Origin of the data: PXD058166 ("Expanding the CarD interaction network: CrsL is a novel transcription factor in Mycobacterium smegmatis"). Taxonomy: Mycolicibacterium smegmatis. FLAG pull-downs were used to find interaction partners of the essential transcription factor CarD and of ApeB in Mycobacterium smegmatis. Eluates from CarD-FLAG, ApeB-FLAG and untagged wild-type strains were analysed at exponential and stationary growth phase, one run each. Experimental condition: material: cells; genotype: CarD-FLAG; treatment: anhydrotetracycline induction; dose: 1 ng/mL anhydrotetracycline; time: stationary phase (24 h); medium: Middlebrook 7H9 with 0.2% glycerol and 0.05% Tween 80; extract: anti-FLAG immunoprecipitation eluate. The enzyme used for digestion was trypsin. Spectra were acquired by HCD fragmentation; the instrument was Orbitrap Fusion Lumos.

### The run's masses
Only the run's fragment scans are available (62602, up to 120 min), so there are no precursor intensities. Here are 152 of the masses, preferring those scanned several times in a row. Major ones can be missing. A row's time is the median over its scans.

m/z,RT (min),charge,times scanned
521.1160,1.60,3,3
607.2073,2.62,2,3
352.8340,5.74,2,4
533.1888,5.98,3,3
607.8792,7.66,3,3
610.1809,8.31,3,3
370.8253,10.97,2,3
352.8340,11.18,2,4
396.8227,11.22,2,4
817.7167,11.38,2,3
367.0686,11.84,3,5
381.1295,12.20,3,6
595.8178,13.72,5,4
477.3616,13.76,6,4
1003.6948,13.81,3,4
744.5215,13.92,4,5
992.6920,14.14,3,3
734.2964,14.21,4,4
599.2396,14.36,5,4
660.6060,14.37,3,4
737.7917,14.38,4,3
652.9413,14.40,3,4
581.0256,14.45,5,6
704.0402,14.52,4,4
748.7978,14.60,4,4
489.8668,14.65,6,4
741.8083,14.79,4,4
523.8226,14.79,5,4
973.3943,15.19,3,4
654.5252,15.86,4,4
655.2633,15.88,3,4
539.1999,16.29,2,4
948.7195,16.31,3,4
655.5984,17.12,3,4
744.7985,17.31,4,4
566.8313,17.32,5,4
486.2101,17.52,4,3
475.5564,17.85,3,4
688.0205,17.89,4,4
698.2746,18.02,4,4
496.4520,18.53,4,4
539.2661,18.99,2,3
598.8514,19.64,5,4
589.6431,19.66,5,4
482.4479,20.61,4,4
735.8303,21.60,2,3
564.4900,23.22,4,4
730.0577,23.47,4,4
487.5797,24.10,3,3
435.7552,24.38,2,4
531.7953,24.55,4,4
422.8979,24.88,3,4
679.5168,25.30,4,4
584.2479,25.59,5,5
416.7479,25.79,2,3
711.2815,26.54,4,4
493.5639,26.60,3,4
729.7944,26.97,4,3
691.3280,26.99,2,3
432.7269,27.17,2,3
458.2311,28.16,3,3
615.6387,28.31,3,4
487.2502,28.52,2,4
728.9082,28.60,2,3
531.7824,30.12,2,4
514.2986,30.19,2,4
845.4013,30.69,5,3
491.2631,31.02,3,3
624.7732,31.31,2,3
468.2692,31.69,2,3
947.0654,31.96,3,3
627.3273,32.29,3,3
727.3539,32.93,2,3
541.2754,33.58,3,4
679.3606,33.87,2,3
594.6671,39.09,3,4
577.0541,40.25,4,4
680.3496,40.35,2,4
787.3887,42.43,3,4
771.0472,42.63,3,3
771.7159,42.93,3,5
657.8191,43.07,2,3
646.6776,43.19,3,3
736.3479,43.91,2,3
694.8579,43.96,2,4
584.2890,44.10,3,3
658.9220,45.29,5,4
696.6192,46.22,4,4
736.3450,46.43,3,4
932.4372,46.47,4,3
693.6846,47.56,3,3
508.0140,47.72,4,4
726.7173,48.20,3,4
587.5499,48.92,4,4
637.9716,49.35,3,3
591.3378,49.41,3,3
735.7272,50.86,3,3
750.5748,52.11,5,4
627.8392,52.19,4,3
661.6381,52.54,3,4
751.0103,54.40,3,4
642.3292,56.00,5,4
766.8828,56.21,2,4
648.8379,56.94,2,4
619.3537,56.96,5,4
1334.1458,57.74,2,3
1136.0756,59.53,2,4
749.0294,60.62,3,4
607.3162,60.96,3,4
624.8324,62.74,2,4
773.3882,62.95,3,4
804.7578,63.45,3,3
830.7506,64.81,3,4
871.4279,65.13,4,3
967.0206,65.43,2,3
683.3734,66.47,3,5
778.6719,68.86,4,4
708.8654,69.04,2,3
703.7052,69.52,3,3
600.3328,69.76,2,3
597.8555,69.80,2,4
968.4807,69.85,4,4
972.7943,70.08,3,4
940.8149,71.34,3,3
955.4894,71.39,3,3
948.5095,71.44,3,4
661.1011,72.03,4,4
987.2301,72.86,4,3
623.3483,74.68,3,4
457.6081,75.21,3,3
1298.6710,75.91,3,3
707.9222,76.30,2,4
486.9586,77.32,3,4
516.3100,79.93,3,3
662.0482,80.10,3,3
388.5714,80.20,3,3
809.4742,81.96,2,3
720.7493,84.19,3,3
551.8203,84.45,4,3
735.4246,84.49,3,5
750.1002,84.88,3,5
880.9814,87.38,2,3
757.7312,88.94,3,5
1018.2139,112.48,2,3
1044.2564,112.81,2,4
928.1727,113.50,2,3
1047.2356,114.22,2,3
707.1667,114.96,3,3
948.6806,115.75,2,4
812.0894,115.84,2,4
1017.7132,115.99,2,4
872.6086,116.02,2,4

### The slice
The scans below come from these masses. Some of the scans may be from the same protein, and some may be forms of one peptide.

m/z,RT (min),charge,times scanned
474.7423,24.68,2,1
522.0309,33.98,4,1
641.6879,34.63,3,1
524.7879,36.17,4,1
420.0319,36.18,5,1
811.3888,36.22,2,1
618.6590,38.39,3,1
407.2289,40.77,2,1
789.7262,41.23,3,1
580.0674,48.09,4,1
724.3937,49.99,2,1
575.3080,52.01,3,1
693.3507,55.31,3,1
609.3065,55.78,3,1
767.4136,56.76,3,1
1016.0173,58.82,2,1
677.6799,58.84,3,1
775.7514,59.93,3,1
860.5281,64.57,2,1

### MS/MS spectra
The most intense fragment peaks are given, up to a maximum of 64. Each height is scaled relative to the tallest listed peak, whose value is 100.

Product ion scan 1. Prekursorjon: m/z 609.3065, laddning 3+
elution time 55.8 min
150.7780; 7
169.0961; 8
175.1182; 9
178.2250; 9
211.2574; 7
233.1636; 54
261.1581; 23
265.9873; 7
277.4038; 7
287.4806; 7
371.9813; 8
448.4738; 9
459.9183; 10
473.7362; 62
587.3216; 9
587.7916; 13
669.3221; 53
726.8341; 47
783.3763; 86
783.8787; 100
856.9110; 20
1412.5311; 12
Interpretation: LFLDYLDGQLDDSRR
Est. probability: 99%
Protein: Uncharacterized protein (MSMEI_0711, I7G292)
Explained peaks: y13++ 13C = 783.8787 | y13++ = 783.3763 | y8++ = 473.7362 | a2 = 233.1636 | y11++ = 669.3221 | y12++ = 726.8341 | b2 = 261.1581 | y14++ = 856.9110 | y10++ = 587.7916 | y1 = 175.1182

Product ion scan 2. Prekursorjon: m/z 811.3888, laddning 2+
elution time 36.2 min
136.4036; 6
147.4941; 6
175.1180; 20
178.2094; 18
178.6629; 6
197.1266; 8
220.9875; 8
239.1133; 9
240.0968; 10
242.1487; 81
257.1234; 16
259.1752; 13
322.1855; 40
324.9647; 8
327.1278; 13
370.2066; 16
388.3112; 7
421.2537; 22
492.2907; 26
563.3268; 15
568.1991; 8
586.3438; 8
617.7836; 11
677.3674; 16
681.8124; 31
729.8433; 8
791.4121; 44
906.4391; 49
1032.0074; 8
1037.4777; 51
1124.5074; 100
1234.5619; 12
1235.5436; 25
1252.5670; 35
Interpretation: GALQQSMDNNAAVFR
Est. probability: 99%
Protein: Succinate dehydrogenase flavoprotein subunit (sdhA, I7FYK4)
Explained peaks: y10 = 1124.5074 | b3 = 242.1487 | y9 = 1037.4777 | y8 = 906.4391 | y7 = 791.4121 | y2 = 322.1855 | y11 = 1252.5670 | y12-H2O++ = 681.8124 | y4 = 492.2907 | y11-NH3 = 1235.5436 | y3 = 421.2537 | y1 = 175.1180 | internal-QQ = 257.1234 | y6 = 677.3674 | b4 = 370.2066 | y5 = 563.3268 | y11-H2O = 1234.5619 | y11-H2O++ = 617.7836

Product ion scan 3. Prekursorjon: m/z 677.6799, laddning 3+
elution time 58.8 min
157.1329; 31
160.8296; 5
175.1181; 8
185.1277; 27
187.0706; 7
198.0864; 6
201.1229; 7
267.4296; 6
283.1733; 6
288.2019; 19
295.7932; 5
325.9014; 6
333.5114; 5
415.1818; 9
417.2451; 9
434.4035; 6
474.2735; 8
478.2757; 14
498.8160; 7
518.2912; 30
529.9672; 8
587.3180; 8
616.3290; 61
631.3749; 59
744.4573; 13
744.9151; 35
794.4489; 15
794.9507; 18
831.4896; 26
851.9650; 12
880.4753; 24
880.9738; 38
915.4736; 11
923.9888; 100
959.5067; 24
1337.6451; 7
Interpretation: GEVEQAQDTELSILTEIR
Est. probability: 99%
Protein: Large-conductance mechanosensitive channel (mscL, I7G7T0)
Explained peaks: y5 = 631.3749 | y4 = 518.2912 | y7 = 831.4896 | y2 = 288.2019 | y6 = 744.4573 | y3 = 417.2451 | b4 = 415.1818 | y1 = 175.1181 | b2 = 187.0706

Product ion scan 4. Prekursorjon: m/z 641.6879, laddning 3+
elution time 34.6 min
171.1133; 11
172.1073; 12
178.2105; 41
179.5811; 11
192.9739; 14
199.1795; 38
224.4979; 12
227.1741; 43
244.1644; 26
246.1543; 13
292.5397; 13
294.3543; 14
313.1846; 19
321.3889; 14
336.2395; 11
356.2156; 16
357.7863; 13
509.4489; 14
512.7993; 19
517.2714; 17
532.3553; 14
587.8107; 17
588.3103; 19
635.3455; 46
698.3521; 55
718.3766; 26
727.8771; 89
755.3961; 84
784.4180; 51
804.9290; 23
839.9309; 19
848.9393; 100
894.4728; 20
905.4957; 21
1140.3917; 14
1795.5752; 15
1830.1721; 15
Interpretation: LLEIAGRPGNPVIC[Carbamidomethyl]TQGK
Est. probability: 60%
Protein: 8-oxo-(d)GTP phosphatase (mutT1, A0QUZ2), if the peptide is right
Explained peaks: y16++ = 848.9393 | y14++ = 727.8771 | y15++ = 784.4180 | b2 = 227.1741 | a2 = 199.1795 | y16-H2O++ = 839.9309 | b3 = 356.2156

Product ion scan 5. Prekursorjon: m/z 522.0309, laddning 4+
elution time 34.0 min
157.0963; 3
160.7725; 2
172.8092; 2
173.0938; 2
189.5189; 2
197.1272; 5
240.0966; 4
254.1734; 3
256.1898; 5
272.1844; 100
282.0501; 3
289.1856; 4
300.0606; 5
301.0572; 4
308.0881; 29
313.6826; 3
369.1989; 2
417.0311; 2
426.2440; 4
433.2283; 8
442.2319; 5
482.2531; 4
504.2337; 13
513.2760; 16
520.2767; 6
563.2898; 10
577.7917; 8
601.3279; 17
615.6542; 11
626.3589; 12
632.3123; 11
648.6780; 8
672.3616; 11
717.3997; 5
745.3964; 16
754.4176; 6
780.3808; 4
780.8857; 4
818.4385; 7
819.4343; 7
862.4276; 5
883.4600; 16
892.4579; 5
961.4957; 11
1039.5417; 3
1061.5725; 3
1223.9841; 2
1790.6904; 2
Interpretation: VTSGPALERAGDLAAMLSNLV
Est. probability: 80%
Protein: Holliday junction branch migration complex subunit RuvB (ruvB, A0QWH6), if the peptide is right
Explained peaks: b6 = 513.2760 | b7 = 626.3589 | b12++ = 577.7917 | y8 = 818.4385 | y8 13C = 819.4343 | b11++ = 520.2767 | b5 = 442.2319 | b18-NH3++ = 862.4276 | b11 = 1039.5417

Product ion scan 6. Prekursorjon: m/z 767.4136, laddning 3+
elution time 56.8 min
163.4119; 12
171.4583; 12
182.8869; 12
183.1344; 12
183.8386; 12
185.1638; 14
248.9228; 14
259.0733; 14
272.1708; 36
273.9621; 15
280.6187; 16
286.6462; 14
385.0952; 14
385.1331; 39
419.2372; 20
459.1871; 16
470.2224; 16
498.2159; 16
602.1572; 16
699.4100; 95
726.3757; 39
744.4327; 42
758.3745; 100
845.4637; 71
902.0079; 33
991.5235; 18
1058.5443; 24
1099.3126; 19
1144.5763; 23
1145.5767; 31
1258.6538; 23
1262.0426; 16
Interpretation: [Gln->pyro-Glu]-QGTDLLSDIRLDYKPVVQTR
Est. probability: 90%
Protein: Succinate dehydrogenase flavoprotein subunit (sdhA, I7FYK4)
Explained peaks: y6 = 699.4100 | y14++ = 845.4637 | y12++ = 744.4327 | b4 = 385.1331 | y15++ = 902.0079 | b5 = 498.2159 | a5 = 470.2224

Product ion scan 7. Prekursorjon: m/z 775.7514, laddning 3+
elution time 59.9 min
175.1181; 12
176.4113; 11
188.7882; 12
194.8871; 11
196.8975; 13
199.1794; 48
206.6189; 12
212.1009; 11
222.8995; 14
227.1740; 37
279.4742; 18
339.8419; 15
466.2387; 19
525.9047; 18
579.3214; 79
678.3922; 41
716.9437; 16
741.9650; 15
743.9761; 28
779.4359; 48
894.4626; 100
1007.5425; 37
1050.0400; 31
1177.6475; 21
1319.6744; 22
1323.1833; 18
Interpretation: ILTAEEAKEYGIIDTVLQYR
Est. probability: 90%
Protein: ATP-dependent Clp protease proteolytic subunit (clpP, I7GDX1)
Explained peaks: y7 = 894.4626 | y4 = 579.3214 | y6 = 779.4359 | a2 = 199.1794 | y5 = 678.3922 | b2 = 227.1740 | y8 = 1007.5425 | y10 = 1177.6475 | y3 = 466.2387 | y1 = 175.1181

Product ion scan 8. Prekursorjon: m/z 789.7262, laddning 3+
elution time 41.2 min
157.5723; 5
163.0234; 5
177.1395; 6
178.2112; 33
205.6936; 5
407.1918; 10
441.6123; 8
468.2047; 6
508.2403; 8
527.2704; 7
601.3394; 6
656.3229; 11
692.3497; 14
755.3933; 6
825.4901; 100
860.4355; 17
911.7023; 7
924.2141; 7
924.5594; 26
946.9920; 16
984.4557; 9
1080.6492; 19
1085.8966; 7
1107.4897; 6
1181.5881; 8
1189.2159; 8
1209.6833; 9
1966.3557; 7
Interpretation: THTVDLTDTPPETVAGMAAVGQR
Est. probability: 60%
Protein: Histidine triad (HIT) protein (MSMEI_4900, I7GEJ9), if the peptide is right
Explained peaks: y9 = 860.4355 | y14++ = 692.3497 | b9 = 984.4557 | y6 = 601.3394

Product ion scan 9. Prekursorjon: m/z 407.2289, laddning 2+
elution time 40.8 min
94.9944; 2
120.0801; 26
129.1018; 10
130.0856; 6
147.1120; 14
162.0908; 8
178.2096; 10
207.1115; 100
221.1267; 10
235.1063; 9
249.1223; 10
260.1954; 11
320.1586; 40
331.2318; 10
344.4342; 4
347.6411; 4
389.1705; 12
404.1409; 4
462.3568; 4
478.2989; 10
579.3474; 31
Interpretation: SFTFALK
Est. probability: 99%
Protein: Large ribosomal subunit protein uL11 (rplK, A0QS45)
Explained peaks: a2 = 207.1115 | internal-TFA = 320.1586 | y5 = 579.3474 | imm F = 120.0801 | y1 = 147.1120 | y2 = 260.1954 | internal-FT = 249.1223 | y4 = 478.2989 | internal-FT-CO = 221.1267 | y1-H2O = 129.1018 | y3 = 331.2318 | b2 = 235.1063 | y1-NH3 = 130.0856

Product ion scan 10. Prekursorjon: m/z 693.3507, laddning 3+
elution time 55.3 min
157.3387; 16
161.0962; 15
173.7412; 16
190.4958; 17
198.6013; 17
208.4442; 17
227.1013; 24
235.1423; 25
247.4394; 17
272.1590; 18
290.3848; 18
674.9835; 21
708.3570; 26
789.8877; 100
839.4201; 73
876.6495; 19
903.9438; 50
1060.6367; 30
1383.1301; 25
Interpretation: SALEVYDVDELGLDRLDR
Est. probability: 60%
Protein: Holliday junction branch migration complex subunit RuvB (ruvB, A0QWH6), if the peptide is right
Explained peaks: y13++ = 789.8877 | y14++ = 839.4201 | y15++ = 903.9438 | y12++ = 708.3570 | b3 = 272.1590

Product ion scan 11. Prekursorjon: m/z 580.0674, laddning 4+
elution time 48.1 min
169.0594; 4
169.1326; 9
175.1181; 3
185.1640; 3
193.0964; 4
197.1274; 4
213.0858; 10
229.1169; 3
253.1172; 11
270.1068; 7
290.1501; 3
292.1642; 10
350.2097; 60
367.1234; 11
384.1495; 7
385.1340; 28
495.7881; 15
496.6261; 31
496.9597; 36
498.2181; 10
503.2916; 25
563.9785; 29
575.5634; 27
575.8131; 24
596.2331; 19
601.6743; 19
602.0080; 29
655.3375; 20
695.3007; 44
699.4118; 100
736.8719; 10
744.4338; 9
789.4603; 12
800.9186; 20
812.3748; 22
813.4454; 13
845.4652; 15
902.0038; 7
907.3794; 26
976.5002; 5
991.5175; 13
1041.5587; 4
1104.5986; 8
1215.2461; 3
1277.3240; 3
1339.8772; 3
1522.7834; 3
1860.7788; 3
Compared with scan 6, the neutral mass is about 17.02 Da heavier. Shared peaks include scan 6's y6, y12++, y14++ and y15++.
Interpretation: QGTDLLSDIRLDYKPVVQTR
Est. probability: 90%
Protein: Succinate dehydrogenase flavoprotein subunit (sdhA, I7FYK4)
Explained peaks: y6 = 699.4118 | y6++ = 350.2097 | y12+++ 13C = 496.9597 | y12+++ = 496.6261 | y15+++ 13C = 602.0080 | y14+++ = 563.9785 | b4-NH3 = 385.1340 | precursor-H2O++++ = 575.5634 | y4 = 503.2916 | precursor-NH3++++ = 575.8131 | b8-H2O = 812.3748 | b14-H2O++ = 800.9186 | b12-H2O++ = 655.3375 | y15+++ = 601.6743 | y8++ = 495.7881 | y14++ = 845.4652 | b5-NH3 = 498.2181 | internal-YK = 292.1642 | b13-H2O++ = 736.8719 | internal-PV-CO = 169.1326 | y12++ = 744.4338 | b4-H2O = 384.1495 | y15++ = 902.0038 | b3-NH3 = 270.1068 | internal-PV = 197.1274 | b2-NH3 = 169.0594 | internal-DL = 229.1169 | y1 = 175.1181

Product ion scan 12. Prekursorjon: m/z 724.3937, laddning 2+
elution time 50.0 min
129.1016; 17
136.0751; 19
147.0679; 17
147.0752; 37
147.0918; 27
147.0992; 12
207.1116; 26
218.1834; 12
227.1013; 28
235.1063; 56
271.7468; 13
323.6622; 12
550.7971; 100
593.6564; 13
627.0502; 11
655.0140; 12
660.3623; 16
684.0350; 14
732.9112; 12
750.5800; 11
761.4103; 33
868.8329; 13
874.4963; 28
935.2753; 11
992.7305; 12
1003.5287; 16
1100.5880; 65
Interpretation: AYIPELTASDIVR
Est. probability: 99%
Protein: FAD dependent oxidoreductase (MSMEI_1340, I7FG12)
Explained peaks: y10++ = 550.7971 | y10 = 1100.5880 | b2 = 235.1063 | y7 = 761.4103 | internal-PE = 227.1013 | y8 = 874.4963 | a2 = 207.1116 | imm Y = 136.0751 | y6 = 660.3623 | y9 = 1003.5287

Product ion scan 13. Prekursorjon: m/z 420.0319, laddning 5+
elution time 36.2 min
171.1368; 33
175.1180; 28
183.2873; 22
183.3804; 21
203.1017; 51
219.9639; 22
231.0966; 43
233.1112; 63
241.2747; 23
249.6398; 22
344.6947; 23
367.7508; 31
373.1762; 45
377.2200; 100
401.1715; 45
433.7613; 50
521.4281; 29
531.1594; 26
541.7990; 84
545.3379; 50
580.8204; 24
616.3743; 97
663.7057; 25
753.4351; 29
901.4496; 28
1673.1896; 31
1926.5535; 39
Interpretation: TEETLKQALTDIHALKER
Est. probability: 90%
Protein: Succinate dehydrogenase flavoprotein subunit (sdhA, I7FYK4)
Explained peaks: y6++ = 377.2200 | y5 = 616.3743 | y9++ = 541.7990 | a2 = 203.1017 | y7++ = 433.7613 | y4 = 545.3379 | b2 = 231.0966 | y6 = 753.4351 | y1 = 175.1180 | b8 = 901.4496

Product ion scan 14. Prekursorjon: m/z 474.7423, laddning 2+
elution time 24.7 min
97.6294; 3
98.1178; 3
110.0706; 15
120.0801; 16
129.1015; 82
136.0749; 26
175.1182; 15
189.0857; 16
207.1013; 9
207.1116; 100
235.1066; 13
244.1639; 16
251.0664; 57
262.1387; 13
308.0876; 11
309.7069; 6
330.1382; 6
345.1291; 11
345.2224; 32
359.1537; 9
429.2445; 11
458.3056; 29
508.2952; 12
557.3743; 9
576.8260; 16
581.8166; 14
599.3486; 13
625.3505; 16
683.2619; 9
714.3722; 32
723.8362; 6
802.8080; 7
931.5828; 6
Interpretation: SFDGLGQPK
Est. probability: 85%
Protein: Trp region conserved hypothetical membrane protein (MSMEG_3218, A0QX94)
Explained peaks: a2 = 207.1116 | y1-H2O = 129.1015 | y7 = 714.3722 | y2 = 244.1639 | imm F = 120.0801 | b2 = 235.1066 | y6 = 599.3486 | y4 = 429.2445

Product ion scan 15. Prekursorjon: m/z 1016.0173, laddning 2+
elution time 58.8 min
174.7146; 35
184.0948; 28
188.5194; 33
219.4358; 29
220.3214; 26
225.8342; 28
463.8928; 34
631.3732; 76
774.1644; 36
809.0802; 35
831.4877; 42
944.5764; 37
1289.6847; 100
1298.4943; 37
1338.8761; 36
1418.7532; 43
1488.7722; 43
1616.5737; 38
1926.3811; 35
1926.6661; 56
Interpretation: GEVEQAQDTELSILTEIR
Est. probability: 90%
Protein: Large-conductance mechanosensitive channel (mscL, I7G7T0)
Explained peaks: y11 = 1289.6847 | y5 = 631.3732 | y13 = 1488.7722 | y7 = 831.4877 | y8 = 944.5764

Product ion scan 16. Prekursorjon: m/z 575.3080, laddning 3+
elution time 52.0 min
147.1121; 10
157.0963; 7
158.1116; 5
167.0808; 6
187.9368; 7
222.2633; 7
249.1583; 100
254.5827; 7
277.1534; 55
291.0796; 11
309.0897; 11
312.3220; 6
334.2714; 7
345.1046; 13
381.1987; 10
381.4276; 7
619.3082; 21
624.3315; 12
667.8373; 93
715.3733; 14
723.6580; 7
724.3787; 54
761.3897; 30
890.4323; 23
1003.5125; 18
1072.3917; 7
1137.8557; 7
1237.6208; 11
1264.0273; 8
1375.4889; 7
Interpretation: YILPSFIEHSSFGVK
Est. probability: 99%
Protein: ATP-dependent Clp protease proteolytic subunit (clpP, I7GDX1)
Explained peaks: a2 = 249.1583 | y12++ = 667.8373 | b2 = 277.1534 | y13++ = 724.3787 | y7 = 761.3897 | y8 = 890.4323 | y11++ = 619.3082 | y9 = 1003.5125 | y13-H2O++ = 715.3733 | y6 = 624.3315 | y11 = 1237.6208 | y1 = 147.1121 | y7++ = 381.1987 | internal-GV = 157.0963

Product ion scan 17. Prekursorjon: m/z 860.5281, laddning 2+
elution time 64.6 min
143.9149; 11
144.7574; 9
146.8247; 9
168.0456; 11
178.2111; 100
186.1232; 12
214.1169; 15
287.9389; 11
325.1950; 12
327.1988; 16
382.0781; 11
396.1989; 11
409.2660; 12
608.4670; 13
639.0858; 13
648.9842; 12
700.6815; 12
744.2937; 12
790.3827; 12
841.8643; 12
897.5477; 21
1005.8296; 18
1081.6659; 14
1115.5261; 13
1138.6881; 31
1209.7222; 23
Interpretation: NVILAAGALNTPLLLAR
Est. probability: 90%
Protein: Glucose-methanol-choline oxidoreductase (MSMEG_5967, A0R4V5)
Explained peaks: y11 = 1138.6881 | y12 = 1209.7222 | y8 = 897.5477 | b3 = 327.1988 | b2 = 214.1169 | y10 = 1081.6659 | a2 = 186.1232

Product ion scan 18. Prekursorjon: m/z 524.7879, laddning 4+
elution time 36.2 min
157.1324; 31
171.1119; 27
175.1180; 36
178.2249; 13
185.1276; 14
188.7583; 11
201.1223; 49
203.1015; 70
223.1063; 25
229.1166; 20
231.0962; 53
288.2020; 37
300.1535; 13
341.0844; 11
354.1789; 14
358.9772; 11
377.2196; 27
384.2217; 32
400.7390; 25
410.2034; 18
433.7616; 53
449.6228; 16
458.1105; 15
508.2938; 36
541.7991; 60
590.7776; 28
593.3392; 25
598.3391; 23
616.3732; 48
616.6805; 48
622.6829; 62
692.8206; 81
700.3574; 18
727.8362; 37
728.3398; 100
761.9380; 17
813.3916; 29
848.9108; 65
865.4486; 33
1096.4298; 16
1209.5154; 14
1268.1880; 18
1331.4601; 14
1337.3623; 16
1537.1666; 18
The same neutral mass as scan 13, at another charge and at about the same time. Shared peaks include scan 13's b2, y1, y5, y6++, y7++ and y9++.
Interpretation: TEETLKQALTDIHALKER
Est. probability: 90%
Protein: Succinate dehydrogenase flavoprotein subunit (sdhA, I7FYK4)
Explained peaks: a2 = 203.1015 | y16+++ = 622.6829 | y9++ = 541.7991 | y7++ = 433.7616 | b2 = 231.0962 | y5 = 616.3732 | y1 = 175.1180 | y13+++ = 508.2938 | b7-NH3 = 813.3916 | y6++ = 377.2196 | y10++ = 598.3391 | y13++ = 761.9380

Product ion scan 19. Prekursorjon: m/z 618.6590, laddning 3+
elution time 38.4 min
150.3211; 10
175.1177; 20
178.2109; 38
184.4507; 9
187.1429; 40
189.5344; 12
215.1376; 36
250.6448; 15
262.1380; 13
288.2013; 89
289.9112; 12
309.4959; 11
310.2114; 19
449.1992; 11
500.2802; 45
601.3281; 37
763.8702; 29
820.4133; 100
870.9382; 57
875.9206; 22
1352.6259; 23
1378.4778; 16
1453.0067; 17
Interpretation: LTLLRPADEEDTPDLR
Est. probability: 90%
Protein: Uncharacterized protein (MSMEG_1929, A0QTQ7)
Explained peaks: y14++ = 820.4133 | y2 = 288.2013 | y15++ = 870.9382 | y4 = 500.2802 | a2 = 187.1429 | y5 = 601.3281 | b2 = 215.1376 | y13++ = 763.8702 | y1 = 175.1177 | b3-H2O = 310.2114 | y4++ = 250.6448

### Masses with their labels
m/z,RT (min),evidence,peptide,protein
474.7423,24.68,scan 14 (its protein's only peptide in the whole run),SFDGLGQPK,Trp region conserved hypothetical membrane protein (A0QX94) (rests on one peptide)
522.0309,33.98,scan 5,VTSGPALERAGDLAAMLSNLV (uncertain),"ruvB, if the peptide is right"
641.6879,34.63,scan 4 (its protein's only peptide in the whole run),LLEIAGRPGNPVIC[Carbamidomethyl]TQGK (uncertain),"mutT1, if the peptide is right (rests on one peptide)"
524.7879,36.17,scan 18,TEETLKQALTDIHALKER,sdhA
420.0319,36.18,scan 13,TEETLKQALTDIHALKER,sdhA
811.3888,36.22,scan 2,GALQQSMDNNAAVFR,sdhA
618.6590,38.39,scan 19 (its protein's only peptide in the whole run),LTLLRPADEEDTPDLR,Uncharacterized protein (A0QTQ7) (rests on one peptide)
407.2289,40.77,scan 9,SFTFALK,rplK
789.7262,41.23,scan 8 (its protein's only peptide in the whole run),THTVDLTDTPPETVAGMAAVGQR (uncertain),"Histidine triad (HIT) protein (I7GEJ9), if the peptide is right (rests on one peptide)"
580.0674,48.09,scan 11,QGTDLLSDIRLDYKPVVQTR,sdhA
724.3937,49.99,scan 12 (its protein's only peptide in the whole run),AYIPELTASDIVR,FAD dependent oxidoreductase (I7FG12) (rests on one peptide)
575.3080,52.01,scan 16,YILPSFIEHSSFGVK,clpP
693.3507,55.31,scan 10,SALEVYDVDELGLDRLDR (uncertain),"ruvB, if the peptide is right"
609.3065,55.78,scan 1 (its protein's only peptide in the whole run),LFLDYLDGQLDDSRR,Uncharacterized protein (I7G292) (rests on one peptide)
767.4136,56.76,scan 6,[Gln->pyro-Glu]-QGTDLLSDIRLDYKPVVQTR,sdhA
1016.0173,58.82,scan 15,GEVEQAQDTELSILTEIR,mscL
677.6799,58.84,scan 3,GEVEQAQDTELSILTEIR,mscL
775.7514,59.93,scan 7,ILTAEEAKEYGIIDTVLQYR,clpP
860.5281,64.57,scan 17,NVILAAGALNTPLLLAR,Glucose-methanol-choline oxidoreductase (A0R4V5)

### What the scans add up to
- Scans 2, 6, 11, 13 and 18: 3 peptides of Succinate dehydrogenase flavoprotein subunit (sdhA, I7FYK4). These scans cover residues 456-488 and 557-576 of its 584 residues.
- Scans 7 and 16: 2 peptides of ATP-dependent Clp protease proteolytic subunit (clpP, I7GDX1). These scans cover residues 18-32 and 192-211 of its 218 residues.